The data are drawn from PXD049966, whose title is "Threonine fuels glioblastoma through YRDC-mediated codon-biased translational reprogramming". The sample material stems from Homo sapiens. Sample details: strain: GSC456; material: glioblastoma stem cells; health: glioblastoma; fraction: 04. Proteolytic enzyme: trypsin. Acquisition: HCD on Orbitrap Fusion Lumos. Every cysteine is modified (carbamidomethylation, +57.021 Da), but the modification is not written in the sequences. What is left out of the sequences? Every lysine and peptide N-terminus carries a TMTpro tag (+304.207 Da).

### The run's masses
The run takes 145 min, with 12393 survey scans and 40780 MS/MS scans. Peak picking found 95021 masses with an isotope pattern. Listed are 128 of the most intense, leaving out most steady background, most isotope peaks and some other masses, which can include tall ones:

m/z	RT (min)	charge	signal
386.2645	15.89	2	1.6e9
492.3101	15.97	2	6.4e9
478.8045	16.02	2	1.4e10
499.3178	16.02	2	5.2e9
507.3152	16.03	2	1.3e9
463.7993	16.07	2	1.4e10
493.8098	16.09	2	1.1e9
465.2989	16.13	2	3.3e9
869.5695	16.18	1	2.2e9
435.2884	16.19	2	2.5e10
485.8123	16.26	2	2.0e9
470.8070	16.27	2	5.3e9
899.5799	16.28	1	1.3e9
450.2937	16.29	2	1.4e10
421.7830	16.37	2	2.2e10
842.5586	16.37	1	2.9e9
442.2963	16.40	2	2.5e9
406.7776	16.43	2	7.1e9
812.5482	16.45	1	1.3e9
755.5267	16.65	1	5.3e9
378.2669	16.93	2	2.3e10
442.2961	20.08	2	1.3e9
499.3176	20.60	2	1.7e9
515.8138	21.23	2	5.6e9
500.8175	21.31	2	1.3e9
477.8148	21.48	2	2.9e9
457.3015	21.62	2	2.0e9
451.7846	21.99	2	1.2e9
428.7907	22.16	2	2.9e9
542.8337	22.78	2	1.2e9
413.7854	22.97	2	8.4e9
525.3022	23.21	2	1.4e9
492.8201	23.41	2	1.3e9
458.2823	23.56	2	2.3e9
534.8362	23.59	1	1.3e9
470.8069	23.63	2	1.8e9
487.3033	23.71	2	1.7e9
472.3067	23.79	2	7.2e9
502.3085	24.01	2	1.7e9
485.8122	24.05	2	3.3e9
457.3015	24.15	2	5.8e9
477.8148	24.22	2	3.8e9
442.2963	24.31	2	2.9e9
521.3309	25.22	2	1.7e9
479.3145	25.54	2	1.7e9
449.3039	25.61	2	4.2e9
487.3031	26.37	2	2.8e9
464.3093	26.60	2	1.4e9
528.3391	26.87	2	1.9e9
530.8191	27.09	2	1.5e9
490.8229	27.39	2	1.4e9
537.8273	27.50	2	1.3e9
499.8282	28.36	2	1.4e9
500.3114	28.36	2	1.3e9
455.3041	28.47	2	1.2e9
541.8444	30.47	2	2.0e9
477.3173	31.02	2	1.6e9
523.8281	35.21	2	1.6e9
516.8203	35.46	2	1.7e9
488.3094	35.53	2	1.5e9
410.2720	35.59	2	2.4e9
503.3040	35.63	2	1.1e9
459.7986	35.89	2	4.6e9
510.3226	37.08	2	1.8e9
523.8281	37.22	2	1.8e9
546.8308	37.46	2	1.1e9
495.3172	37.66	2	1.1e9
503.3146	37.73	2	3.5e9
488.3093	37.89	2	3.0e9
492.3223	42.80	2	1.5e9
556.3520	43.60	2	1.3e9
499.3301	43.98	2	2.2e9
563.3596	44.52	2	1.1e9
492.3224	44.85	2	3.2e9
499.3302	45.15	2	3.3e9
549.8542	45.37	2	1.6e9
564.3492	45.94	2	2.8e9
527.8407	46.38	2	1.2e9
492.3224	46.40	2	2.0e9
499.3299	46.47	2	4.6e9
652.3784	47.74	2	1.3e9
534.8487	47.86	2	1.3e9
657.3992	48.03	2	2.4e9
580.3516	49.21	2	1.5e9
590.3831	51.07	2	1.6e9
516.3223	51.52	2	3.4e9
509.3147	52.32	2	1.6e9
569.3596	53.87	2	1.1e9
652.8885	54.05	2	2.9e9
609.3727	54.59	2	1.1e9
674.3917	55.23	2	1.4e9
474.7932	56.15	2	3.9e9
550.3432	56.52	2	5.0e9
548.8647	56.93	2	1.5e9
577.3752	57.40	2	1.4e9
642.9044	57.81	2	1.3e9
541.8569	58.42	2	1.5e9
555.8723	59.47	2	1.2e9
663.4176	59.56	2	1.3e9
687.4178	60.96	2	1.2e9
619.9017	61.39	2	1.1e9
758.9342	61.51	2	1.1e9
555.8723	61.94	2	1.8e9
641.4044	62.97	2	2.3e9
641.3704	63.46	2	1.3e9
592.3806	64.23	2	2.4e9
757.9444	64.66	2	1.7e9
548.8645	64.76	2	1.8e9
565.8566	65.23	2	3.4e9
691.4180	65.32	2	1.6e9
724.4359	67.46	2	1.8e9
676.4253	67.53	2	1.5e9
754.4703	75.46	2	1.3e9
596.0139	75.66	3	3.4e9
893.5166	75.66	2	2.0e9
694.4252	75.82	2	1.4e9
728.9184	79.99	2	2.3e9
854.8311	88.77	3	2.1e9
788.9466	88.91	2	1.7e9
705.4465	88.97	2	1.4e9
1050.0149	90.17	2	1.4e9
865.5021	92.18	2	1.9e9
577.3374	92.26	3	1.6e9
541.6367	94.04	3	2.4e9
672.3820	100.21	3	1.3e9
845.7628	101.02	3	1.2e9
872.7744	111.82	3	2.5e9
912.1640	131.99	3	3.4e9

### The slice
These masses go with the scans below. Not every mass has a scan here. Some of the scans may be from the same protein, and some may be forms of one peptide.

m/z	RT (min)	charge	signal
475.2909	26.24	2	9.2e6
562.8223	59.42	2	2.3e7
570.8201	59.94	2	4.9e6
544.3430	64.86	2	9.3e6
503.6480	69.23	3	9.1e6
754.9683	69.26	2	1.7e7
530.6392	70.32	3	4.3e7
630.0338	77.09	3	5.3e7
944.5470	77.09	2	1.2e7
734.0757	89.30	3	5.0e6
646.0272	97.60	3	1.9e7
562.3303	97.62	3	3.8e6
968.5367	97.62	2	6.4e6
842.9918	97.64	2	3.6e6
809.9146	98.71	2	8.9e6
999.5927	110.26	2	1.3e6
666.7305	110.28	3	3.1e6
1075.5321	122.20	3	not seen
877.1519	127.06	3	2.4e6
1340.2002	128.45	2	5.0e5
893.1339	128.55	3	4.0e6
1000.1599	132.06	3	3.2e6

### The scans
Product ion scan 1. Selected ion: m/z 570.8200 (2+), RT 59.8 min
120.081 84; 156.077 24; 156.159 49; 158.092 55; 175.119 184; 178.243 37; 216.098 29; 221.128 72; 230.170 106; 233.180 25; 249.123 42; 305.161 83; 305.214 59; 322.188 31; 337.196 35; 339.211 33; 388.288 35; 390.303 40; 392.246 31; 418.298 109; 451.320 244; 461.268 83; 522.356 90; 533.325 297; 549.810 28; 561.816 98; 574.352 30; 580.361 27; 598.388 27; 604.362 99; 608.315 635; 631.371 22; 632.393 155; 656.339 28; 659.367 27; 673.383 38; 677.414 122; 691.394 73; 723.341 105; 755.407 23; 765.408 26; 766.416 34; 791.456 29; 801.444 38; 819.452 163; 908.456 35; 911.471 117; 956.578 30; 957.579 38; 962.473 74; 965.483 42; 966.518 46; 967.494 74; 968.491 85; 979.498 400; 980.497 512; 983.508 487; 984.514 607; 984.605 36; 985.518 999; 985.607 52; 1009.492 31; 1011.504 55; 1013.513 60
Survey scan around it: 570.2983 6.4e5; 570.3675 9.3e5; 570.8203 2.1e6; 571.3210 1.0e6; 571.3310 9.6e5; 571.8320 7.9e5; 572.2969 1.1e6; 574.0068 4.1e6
Peak labels:
- 175.119: y1
- 322.188: y2
- 608.315: y5
- 723.341: y6
- 418.298: b1
- 533.325: b2
- 604.362: b3
- 691.394: b4
- 819.452: b5
- 966.518: b6
- 158.092: y1-NH3
- 305.161: y2-NH3
- 673.383: b4-H2O
- 801.444: b5-H2O
- 390.303: a1
- 791.456: a5
- 561.816: p-H2O 2+
- 120.081: imm F
- 305.214: cleaved tag
Peptide: IDASQFR [98%]

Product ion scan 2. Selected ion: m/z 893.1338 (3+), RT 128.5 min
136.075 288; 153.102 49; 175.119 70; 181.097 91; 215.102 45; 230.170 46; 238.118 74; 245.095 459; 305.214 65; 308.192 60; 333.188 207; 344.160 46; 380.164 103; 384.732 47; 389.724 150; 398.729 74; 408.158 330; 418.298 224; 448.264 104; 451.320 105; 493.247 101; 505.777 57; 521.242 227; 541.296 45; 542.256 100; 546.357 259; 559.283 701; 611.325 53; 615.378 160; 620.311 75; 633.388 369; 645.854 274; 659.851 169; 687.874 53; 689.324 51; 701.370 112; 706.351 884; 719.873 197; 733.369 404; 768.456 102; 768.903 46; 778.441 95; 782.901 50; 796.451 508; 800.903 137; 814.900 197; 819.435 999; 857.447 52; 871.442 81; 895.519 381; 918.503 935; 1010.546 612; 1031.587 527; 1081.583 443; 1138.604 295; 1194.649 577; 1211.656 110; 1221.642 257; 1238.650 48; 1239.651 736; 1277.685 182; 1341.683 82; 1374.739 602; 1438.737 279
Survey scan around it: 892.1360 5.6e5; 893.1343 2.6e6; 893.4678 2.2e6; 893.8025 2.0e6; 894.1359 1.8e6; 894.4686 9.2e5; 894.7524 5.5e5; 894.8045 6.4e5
Peak labels:
- 175.119: y1
- 333.188: y3
- 559.283: y5
- 706.351: y6
- 819.435: y7
- 918.503: y8
- 1031.587: y9
- 1194.649: y10
- 1341.683: y11
- 1438.737: y12
- 719.873: y12 2+
- 418.298: b1
- 546.357: b2
- 633.388: b3
- 796.451: b4
- 895.519: b5
- 1010.546: b6
- 1081.583: b7
- 1138.604: b8
- 1239.651: b9
- 542.256: y5-NH3
- 689.324: y6-NH3
- 1277.685: y11-CH4SO
- 1374.739: y12-CH4SO
- 687.874: y12-CH4SO 2+
- 615.378: b3-H2O
- 778.441: b4-H2O
- 1221.642: b9-H2O
- 768.456: a4
- 1211.656: a9
- 215.102: int(VD)
- 245.095: int(PM(+15.99))
- 408.158: int(PM(+15.99)Y)
- 521.242: int(PM(+15.99)YL)
- 620.311: int(PM(+15.99)YLV)
- 136.075: imm Y
- 305.214: cleaved tag
Peptide: LQSYVDAGTPM(+15.99)YLVIFPEGTR [99%]

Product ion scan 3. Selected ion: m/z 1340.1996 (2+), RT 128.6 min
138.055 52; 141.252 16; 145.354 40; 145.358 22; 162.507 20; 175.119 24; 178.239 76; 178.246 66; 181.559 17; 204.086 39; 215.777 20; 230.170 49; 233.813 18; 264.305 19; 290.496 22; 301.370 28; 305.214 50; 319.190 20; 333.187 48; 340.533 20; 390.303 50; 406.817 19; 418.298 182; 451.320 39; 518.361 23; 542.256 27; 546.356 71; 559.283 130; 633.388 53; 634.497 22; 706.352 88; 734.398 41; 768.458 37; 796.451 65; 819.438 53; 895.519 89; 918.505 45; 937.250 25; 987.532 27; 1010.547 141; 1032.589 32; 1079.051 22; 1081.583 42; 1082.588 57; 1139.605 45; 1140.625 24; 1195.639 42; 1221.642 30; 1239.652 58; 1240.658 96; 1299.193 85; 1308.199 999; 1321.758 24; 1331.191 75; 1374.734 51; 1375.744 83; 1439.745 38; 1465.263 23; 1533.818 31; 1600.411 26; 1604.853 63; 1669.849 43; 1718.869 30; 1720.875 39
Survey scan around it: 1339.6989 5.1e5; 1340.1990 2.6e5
Peak labels:
- 175.119: y1
- 333.187: y3
- 559.283: y5
- 706.352: y6
- 819.438: y7
- 918.505: y8
- 418.298: b1
- 546.356: b2
- 633.388: b3
- 796.451: b4
- 895.519: b5
- 1010.547: b6
- 1081.583: b7
- 1239.652: b9
- 542.256: y5-NH3
- 1374.734: y12-CH4SO
- 1718.869: y16-CH4SO
- 1221.642: b9-H2O
- 390.303: a1
- 518.361: a2
- 768.458: a4
- 305.214: cleaved tag
- 1082.588: b7 13C
- 1240.658: b9 13C
- 1375.744: y12-CH4SO 13C
Peptide: LQSYVDAGTPM(+15.99)YLVIFPEGTR selected as M+2 [98%]

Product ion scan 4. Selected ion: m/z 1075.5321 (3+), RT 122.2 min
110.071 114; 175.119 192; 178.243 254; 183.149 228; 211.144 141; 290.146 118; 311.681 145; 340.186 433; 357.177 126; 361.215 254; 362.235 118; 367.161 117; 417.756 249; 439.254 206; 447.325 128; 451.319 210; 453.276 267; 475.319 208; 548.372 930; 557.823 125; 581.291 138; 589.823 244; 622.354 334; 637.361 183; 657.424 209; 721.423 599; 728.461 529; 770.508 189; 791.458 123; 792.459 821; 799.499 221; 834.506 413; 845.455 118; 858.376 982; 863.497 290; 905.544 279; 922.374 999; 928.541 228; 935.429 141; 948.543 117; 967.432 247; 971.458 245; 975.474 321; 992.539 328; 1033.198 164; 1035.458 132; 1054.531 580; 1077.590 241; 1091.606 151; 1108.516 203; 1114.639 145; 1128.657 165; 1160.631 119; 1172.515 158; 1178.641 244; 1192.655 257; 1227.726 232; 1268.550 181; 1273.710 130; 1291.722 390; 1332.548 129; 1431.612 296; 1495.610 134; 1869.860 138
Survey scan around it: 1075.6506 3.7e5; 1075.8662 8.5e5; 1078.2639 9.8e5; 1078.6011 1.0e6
Peak labels:
- 175.119: y1
- 290.146: y2
- 922.374: y7
- 1035.458: y8
- 1172.515: y9
- 1332.548: y10
- 1495.610: y11
- 967.432: y15 2+
- 362.235: b1
- 475.319: b2
- 622.354: b3
- 721.423: b4
- 834.506: b5
- 905.544: b6
- 1077.590: b8
- 1178.641: b9
- 1291.722: b10
- 858.376: y7-CH4SO
- 971.458: y8-CH4SO
- 1108.516: y9-CH4SO
- 1268.550: y10-CH4SO
- 1431.612: y11-CH4SO
- 1869.860: y15-CH4SO
- 935.429: y15-CH4SO 2+
- 657.424: b4-CH4SO
- 770.508: b5-CH4SO
- 1114.639: b9-CH4SO
- 1160.631: b9-H2O
- 1227.726: b10-CH4SO
- 1273.710: b10-H2O
- 447.325: a2
- 340.186: int(PIE)
- 357.177: int(LAGD)
- 439.254: int(PIEV)
- 110.071: imm H
Peptide: GIM(+15.99)VLAGDTLPIEVYCHLPVM(+15.99)CEDR [99%]

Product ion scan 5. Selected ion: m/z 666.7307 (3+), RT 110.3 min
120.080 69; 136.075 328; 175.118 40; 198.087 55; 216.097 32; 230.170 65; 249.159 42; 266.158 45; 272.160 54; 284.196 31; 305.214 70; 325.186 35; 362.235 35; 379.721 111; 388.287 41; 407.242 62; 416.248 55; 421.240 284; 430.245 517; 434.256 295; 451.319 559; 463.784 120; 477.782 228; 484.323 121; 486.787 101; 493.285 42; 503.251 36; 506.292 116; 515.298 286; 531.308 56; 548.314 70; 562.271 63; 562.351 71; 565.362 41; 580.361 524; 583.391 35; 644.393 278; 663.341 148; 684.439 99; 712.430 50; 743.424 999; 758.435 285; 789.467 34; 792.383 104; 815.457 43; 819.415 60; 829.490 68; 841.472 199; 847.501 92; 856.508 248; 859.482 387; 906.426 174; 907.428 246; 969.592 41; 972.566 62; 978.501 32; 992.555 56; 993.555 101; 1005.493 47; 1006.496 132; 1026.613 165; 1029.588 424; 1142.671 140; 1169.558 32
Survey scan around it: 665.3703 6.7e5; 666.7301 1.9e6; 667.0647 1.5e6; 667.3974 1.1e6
Peak labels:
- 451.319: y1
- 580.361: y2
- 743.424: y3
- 856.508: y4
- 969.592: y5
- 1026.613: y6
- 434.256: b1
- 531.308: b2
- 644.393: b3
- 758.435: b4
- 859.482: b5
- 972.566: b6
- 1029.588: b7
- 1142.671: b8
- 562.351: y2-H2O
- 841.472: b5-H2O
- 198.087: int(NT-H2O)
- 216.097: int(NT)
- 272.160: int(TIG)
- 284.196: int(IGL)
- 325.186: int(PLN)
- 136.075: imm Y
- 305.214: cleaved tag
Peptide: EPLNTIGLIYEK [99%]

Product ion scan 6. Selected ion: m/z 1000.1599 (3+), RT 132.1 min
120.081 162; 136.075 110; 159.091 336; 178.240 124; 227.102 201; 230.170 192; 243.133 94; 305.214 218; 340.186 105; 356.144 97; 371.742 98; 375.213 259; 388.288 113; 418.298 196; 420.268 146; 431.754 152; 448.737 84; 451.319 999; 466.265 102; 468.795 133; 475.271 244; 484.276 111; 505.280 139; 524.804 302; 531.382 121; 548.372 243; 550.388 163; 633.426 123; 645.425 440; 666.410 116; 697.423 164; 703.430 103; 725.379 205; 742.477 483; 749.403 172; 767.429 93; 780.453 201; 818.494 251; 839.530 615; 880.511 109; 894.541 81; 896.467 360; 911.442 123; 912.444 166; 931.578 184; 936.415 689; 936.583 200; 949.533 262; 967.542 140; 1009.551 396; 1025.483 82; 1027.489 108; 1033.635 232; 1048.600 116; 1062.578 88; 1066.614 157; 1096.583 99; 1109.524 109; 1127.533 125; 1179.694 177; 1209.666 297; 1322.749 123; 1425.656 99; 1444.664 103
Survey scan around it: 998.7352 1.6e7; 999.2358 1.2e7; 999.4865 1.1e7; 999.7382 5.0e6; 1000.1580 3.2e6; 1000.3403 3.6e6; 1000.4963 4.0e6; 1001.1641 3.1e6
Peak labels:
- 451.319: y1
- 550.388: y2
- 697.423: y3
- 749.403: b4
- 896.467: b5
- 1009.551: b6
- 1096.583: b7
- 633.426: y3-CH4SO
- 120.081: imm F
- 305.214: cleaved tag
Peptide: SIEDFISCLDSAAEACDIM(+15.99)VK [90%]

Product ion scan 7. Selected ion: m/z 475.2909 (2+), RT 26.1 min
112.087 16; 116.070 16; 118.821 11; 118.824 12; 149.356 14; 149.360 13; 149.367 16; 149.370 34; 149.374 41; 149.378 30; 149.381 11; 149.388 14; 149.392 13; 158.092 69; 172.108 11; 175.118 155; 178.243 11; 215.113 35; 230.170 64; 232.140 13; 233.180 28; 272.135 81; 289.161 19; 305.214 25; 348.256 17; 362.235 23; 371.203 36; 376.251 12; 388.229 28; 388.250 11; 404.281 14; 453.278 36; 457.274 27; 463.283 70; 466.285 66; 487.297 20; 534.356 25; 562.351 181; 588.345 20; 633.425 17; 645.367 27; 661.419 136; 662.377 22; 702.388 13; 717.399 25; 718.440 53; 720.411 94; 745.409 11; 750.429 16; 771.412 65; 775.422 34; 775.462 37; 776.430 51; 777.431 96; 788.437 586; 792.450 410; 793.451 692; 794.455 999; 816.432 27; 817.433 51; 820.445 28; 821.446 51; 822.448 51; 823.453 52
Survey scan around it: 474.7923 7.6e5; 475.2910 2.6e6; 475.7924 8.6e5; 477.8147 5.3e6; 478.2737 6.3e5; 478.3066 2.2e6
Peak labels:
- 175.118: y1
- 232.140: y2
- 289.161: y3
- 388.229: y4
- 487.297: y5
- 588.345: y6
- 362.235: b1
- 463.283: b2
- 562.351: b3
- 661.419: b4
- 718.440: b5
- 775.462: b6
- 158.092: y1-NH3
- 215.113: y2-NH3
- 272.135: y3-NH3
- 371.203: y4-NH3
- 534.356: a3
- 633.425: a4
- 466.285: p-H2O 2+
- 112.087: imm R-NH3
- 305.214: cleaved tag
Peptide: GTVVGGR [99%]

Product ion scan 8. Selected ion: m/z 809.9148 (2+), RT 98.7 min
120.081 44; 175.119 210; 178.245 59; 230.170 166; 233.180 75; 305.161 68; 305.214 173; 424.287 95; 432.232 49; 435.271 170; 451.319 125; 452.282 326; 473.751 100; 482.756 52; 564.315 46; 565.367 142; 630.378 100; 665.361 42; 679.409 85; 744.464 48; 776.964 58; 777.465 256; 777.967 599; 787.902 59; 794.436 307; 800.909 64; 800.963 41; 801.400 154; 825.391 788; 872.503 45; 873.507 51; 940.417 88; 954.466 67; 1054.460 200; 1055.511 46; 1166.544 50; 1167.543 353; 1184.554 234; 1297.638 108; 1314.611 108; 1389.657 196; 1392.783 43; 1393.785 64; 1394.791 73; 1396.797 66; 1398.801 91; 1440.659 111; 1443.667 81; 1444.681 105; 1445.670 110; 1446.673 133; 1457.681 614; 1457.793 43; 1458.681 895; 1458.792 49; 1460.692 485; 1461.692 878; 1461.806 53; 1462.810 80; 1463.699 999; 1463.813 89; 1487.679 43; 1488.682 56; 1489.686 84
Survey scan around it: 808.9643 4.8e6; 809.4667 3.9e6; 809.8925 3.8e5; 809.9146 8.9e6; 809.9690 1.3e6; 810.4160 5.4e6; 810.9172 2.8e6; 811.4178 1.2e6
Peak labels:
- 175.119: y1
- 435.271: y3
- 564.315: y4
- 665.361: y5
- 825.391: y6
- 940.417: y7
- 1054.460: y8
- 1167.543: y9
- 452.282: b1
- 565.367: b2
- 679.409: b3
- 794.436: b4
- 954.466: b5
- 1055.511: b6
- 1184.554: b7
- 1297.638: b8
- 305.161: y2-NH3
- 1166.544: b7-H2O
- 424.287: a1
- 800.909: p-H2O 2+
- 801.400: p-NH3 2+
- 120.081: imm F
- 305.214: cleaved tag
Peptide: FINDCTELFR [99%]

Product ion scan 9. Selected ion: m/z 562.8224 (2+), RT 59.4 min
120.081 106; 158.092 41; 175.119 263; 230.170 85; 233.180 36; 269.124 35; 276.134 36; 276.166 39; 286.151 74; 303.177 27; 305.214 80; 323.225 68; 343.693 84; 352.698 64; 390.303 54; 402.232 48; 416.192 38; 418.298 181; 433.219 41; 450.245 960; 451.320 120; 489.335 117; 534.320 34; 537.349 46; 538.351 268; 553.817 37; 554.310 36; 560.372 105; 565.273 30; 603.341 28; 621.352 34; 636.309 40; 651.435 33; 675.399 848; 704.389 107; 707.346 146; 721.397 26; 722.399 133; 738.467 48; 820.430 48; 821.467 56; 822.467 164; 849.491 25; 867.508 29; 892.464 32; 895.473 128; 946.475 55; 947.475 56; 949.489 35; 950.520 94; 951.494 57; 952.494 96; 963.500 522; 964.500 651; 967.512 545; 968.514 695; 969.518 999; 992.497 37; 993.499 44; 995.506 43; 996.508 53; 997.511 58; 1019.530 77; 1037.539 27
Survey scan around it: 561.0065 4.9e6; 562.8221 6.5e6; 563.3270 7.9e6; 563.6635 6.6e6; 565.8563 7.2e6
Peak labels:
- 175.119: y1
- 303.177: y2
- 450.245: y3
- 565.273: y4
- 636.309: y5
- 707.346: y6
- 418.298: b1
- 489.335: b2
- 560.372: b3
- 675.399: b4
- 822.467: b5
- 950.520: b6
- 158.092: y1-NH3
- 286.151: y2-NH3
- 433.219: y3-NH3
- 390.303: a1
- 553.817: p-H2O 2+
- 554.310: p-NH3 2+
- 120.081: imm F
- 305.214: cleaved tag
Peptide: LAADFQR [99%]

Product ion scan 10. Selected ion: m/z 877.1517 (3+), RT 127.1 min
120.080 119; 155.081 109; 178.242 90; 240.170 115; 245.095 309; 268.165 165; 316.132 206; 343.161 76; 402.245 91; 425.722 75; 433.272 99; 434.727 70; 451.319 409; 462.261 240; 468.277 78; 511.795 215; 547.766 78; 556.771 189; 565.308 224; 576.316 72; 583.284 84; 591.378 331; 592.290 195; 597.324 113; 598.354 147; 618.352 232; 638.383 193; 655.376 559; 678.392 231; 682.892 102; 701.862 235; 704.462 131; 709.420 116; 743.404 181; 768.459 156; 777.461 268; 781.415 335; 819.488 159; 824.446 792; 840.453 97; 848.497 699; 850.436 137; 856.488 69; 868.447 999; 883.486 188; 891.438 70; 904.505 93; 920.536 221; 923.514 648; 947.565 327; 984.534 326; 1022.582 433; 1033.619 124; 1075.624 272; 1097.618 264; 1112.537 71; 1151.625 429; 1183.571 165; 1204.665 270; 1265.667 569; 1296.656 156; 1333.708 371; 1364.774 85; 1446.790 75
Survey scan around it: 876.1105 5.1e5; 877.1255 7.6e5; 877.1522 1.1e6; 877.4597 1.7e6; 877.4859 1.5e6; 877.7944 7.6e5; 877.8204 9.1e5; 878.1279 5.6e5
Peak labels:
- 451.319: y1
- 598.354: y2
- 655.376: y3
- 768.459: y4
- 883.486: y5
- 984.534: y6
- 1097.618: y7
- 1364.774: y10
- 682.892: y10 2+
- 468.277: b1
- 638.383: b3
- 709.420: b4
- 824.446: b5
- 923.514: b6
- 1022.582: b7
- 1151.625: b8
- 1265.667: b9
- 591.378: y3-CH4SO
- 704.462: y4-CH4SO
- 819.488: y5-CH4SO
- 920.536: y6-CH4SO
- 1033.619: y7-CH4SO
- 268.165: int(PGI)
- 343.161: int(VEN)
- 597.324: int(PGIITD)
Peptide: YGLADVVENPGIITDIGM(+15.99)K [99%]
Looks chimeric with: QGQYSPM(+15.99)AIEEQVAVIYAGVR, 3+, precursor 877.13. Ions: y4 402.245, y5 565.308, b3 618.352, y6 678.392, y7 777.461, b4 781.415, y8 848.497, b5 868.447, y9 947.565, y10 1075.624, b7 1112.537, b8 1183.571, y11 1204.665, b9 1296.656, y12 1333.708, y13 1446.790

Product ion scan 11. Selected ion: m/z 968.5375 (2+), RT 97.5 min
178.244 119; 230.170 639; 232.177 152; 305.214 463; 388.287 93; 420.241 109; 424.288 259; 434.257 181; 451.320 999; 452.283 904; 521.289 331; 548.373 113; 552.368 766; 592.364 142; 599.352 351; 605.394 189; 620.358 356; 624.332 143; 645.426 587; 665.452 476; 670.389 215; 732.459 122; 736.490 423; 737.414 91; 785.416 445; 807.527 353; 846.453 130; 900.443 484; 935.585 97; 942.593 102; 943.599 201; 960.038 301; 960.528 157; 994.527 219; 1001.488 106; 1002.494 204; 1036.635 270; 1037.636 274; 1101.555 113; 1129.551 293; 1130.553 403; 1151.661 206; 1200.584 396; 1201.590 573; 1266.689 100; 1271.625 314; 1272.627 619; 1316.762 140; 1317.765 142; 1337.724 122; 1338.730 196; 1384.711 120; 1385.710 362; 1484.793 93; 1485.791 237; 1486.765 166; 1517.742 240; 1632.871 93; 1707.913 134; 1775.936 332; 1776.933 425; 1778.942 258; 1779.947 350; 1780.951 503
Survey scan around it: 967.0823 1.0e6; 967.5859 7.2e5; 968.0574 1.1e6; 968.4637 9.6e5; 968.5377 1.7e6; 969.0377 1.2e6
Peak labels:
- 451.320: y1
- 552.368: y2
- 665.452: y3
- 736.490: y4
- 807.527: y5
- 935.585: y6
- 1036.635: y7
- 1151.661: y8
- 1266.689: y9
- 1337.724: y10
- 1484.793: y11
- 452.283: b1
- 599.352: b2
- 670.389: b3
- 785.416: b4
- 900.443: b5
- 1001.488: b6
- 1129.551: b7
- 1200.584: b8
- 1271.625: b9
- 1384.711: b10
- 424.288: a1
- 1101.555: a7
- 305.214: cleaved tag
- 1037.636: y7 13C
- 1130.553: b7 13C
- 1201.590: b8 13C
- 1338.730: y10 13C
Peptide: FFADDTQAALTK [99%]

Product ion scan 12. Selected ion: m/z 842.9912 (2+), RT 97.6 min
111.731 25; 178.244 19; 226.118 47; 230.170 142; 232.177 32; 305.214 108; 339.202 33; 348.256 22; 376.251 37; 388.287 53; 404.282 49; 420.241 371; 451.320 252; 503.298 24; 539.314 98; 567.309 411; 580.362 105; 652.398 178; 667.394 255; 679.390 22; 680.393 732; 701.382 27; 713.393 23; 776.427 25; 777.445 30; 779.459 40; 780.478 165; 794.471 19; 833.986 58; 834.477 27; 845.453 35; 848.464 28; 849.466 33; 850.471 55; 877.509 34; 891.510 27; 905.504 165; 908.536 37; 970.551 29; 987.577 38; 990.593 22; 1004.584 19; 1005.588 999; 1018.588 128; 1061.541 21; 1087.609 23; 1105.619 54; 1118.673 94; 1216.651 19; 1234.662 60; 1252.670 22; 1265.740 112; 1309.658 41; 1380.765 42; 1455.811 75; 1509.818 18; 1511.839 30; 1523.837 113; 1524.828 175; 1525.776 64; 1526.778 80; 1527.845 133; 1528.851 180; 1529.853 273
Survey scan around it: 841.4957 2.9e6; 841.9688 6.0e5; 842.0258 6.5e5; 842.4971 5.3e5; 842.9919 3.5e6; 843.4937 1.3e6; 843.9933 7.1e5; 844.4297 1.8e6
Peak labels:
- 451.320: y1
- 580.362: y2
- 667.394: y3
- 780.478: y4
- 908.536: y5
- 1005.588: y6
- 503.298: y6 2+
- 1118.673: y7
- 1265.740: y8
- 420.241: b1
- 567.309: b2
- 680.393: b3
- 777.445: b4
- 905.504: b5
- 1018.588: b6
- 1105.619: b7
- 1234.662: b8
- 891.510: y5-NH3
- 987.577: y6-H2O
- 1087.609: b7-H2O
- 1216.651: b8-H2O
- 539.314: a2
- 652.398: a3
- 877.509: a5
- 990.593: a6
- 833.986: p-H2O 2+
- 834.477: p-NH3 2+
- 226.118: int(PQ)
- 339.202: int(LPQ)
- 305.214: cleaved tag
Peptide: DFLPQLSEK [99%]

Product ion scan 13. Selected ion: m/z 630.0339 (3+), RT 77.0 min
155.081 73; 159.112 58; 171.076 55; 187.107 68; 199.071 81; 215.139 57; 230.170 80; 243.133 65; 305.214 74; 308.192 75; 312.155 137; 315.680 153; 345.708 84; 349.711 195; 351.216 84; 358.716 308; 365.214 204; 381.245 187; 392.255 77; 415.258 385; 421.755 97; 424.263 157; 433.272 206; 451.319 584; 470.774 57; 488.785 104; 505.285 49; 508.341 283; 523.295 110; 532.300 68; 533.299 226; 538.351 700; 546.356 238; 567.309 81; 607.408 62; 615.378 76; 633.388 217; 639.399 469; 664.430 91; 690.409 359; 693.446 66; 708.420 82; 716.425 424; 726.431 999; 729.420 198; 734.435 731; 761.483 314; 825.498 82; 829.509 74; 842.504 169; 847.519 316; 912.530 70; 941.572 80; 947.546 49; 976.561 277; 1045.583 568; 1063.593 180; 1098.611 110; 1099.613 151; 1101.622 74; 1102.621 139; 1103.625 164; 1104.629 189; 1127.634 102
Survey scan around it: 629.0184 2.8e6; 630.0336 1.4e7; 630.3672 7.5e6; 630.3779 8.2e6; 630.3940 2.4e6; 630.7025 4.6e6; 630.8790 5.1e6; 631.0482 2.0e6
Peak labels:
- 451.319: y1
- 538.351: y2
- 639.399: y3
- 726.431: y4
- 825.498: y5
- 912.530: y6
- 433.272: b1
- 546.356: b2
- 633.388: b3
- 734.435: b4
- 847.519: b5
- 976.561: b6
- 1063.593: b7
- 708.420: y4-H2O
- 615.378: b3-H2O
- 716.425: b4-H2O
- 829.509: b5-H2O
- 1045.583: b7-H2O
- 159.112: int(SV-CO)
- 187.107: int(SV)
- 215.139: int(TL)
- 243.133: int(LE)
- 305.214: cleaved tag
Peptide: QISTLESVSTSK [99%]

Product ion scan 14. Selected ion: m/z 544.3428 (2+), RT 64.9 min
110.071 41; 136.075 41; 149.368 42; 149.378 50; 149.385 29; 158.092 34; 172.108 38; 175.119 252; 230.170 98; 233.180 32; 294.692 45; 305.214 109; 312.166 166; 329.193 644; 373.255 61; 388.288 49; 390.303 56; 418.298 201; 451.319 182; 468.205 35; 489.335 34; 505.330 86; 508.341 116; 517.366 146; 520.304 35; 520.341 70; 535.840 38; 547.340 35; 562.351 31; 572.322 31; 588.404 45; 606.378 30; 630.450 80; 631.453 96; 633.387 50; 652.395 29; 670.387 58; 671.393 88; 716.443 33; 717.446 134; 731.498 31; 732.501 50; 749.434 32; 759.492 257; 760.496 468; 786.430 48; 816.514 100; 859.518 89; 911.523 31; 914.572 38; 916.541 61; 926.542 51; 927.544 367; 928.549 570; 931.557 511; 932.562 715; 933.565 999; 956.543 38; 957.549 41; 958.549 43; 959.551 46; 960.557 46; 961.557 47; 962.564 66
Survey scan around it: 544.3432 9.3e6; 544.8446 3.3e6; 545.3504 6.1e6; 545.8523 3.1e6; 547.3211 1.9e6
Peak labels:
- 175.119: y1
- 329.193: y3
- 670.387: y6
- 418.298: b1
- 517.366: b2
- 630.450: b3
- 759.492: b4
- 158.092: y1-NH3
- 312.166: y3-NH3
- 390.303: a1
- 731.498: a4
- 305.214: cleaved tag
Peptide: LVLEPGR [90%]

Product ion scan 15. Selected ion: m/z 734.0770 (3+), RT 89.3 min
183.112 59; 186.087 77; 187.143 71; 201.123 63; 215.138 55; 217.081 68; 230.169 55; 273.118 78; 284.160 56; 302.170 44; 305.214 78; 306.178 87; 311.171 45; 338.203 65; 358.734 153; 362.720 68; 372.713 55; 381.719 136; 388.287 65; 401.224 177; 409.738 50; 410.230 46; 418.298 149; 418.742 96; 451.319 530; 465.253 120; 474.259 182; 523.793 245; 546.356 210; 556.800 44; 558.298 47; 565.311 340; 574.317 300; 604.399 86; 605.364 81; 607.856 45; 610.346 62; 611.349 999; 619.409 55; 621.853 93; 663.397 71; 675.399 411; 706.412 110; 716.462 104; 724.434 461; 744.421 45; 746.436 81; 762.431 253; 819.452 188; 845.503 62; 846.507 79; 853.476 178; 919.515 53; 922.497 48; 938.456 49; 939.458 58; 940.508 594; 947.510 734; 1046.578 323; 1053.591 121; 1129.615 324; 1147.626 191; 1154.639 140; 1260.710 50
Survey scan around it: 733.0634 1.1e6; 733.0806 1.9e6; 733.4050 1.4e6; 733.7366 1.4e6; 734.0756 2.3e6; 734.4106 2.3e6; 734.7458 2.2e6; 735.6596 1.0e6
Peak labels:
- 451.319: y1
- 611.349: y2
- 306.178: y2 2+
- 724.434: y3
- 362.720: y3 2+
- 853.476: y4
- 940.508: y5
- 1053.591: y6
- 1154.639: y7
- 418.298: b1
- 546.356: b2
- 675.399: b3
- 762.431: b4
- 819.452: b5
- 947.510: b6
- 1046.578: b7
- 1147.626: b8
- 1260.710: b9
- 922.497: y5-H2O
- 744.421: b4-H2O
- 1129.615: b8-H2O
- 919.515: a6
- 183.112: int(VT-H2O)
- 186.087: int(GQ)
- 187.143: int(TI-CO)
- 201.123: int(VT)
- 215.138: int(TI)
- 217.081: int(ES)
- 273.118: int(SGQ)
- 284.160: int(TIS-H2O)
- 302.170: int(TIS)
- 305.214: cleaved tag
Peptide: LQESGQVTISELCK [99%]

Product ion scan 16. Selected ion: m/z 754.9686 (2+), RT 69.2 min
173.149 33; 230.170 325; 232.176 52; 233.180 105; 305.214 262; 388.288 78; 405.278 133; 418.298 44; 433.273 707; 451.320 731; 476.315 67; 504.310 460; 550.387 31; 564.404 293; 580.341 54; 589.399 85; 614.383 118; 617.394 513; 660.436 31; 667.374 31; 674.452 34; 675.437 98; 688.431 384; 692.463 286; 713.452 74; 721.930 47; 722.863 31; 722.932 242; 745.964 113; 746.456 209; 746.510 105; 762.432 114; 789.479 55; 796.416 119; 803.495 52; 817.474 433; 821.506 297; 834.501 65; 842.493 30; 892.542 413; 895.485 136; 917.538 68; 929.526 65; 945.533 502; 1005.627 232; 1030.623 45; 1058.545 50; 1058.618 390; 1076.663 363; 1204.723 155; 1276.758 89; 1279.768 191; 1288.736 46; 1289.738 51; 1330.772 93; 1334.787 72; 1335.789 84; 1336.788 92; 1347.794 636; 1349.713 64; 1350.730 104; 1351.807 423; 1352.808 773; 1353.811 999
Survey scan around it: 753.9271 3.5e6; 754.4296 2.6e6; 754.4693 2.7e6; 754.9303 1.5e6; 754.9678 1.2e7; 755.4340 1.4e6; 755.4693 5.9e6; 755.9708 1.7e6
Peak labels:
- 451.320: y1
- 564.404: y2
- 692.463: y3
- 821.506: y4
- 892.542: y5
- 1005.627: y6
- 1076.663: y7
- 433.273: b1
- 504.310: b2
- 617.394: b3
- 688.431: b4
- 817.474: b5
- 945.533: b6
- 1058.618: b7
- 674.452: y3-H2O
- 675.437: y3-NH3
- 803.495: y4-H2O
- 405.278: a1
- 476.315: a2
- 589.399: a3
- 660.436: a4
- 789.479: a5
- 917.538: a6
- 1030.623: a7
- 745.964: p-H2O 2+
- 746.456: p-NH3 2+
- 305.214: cleaved tag
Peptide: QALAEQLK [99%]

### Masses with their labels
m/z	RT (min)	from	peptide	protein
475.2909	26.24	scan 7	GTVVGGR	UFL1 (or a close relative)
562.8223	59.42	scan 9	LAADFQR	UFL1
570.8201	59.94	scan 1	IDASQFR	TBC1D9B
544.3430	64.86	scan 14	LVLEPGR	TBK1
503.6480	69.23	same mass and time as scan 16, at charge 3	QALAEQLK	UFL1
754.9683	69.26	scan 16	QALAEQLK	UFL1
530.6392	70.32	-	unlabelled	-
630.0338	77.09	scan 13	QISTLESVSTSK	UFL1
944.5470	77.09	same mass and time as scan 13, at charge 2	QISTLESVSTSK	UFL1
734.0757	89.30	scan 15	LQESGQVTISELCK	UFL1
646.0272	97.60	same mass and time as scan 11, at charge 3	FFADDTQAALTK	UFL1
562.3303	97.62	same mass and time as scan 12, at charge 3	DFLPQLSEK	TBC1D9B
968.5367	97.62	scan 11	FFADDTQAALTK	UFL1
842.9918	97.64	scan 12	DFLPQLSEK	TBC1D9B
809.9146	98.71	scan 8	FINDCTELFR	UFL1
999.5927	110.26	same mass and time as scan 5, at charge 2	EPLNTIGLIYEK	TBK1
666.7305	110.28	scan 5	EPLNTIGLIYEK	TBK1
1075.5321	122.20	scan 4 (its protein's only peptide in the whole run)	GIM(+15.99)VLAGDTLPIEVYCHLPVM(+15.99)CEDR	NHP2 (rests on one peptide)
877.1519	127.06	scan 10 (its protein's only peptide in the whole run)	YGLADVVENPGIITDIGM(+15.99)K	FBXO38 (rests on one peptide)
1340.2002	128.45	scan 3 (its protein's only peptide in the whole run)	LQSYVDAGTPM(+15.99)YLVIFPEGTR selected as M+2	AGPAT5 (rests on one peptide)
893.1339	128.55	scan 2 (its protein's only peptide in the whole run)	LQSYVDAGTPM(+15.99)YLVIFPEGTR	AGPAT5 (rests on one peptide)
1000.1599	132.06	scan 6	SIEDFISCLDSAAEACDIM(+15.99)VK	UFL1

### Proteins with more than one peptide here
- Scans 1 and 12: 2 peptides of TBC1 domain family member 9B (TBC1D9B, Q66K14). These scans cover residues 648-656 and 859-865 of its 1250 residues.
- Scans 5 and 14: 2 peptides of Serine/threonine-protein kinase TBK1 (TBK1, Q9UHD2). These scans cover residues 359-365 and 385-396 of its 729 residues.
- Scans 6, 7, 8, 9, 11, 13, 15 and 16: 8 peptides of E3 UFM1-protein ligase 1 (UFL1, O94874). These scans cover residues 11-17, 131-144, 232-238, 368-377, 403-414, 560-571, 634-654 and 670-677 of its 794 residues. 1 of the peptides could also come from a close relative.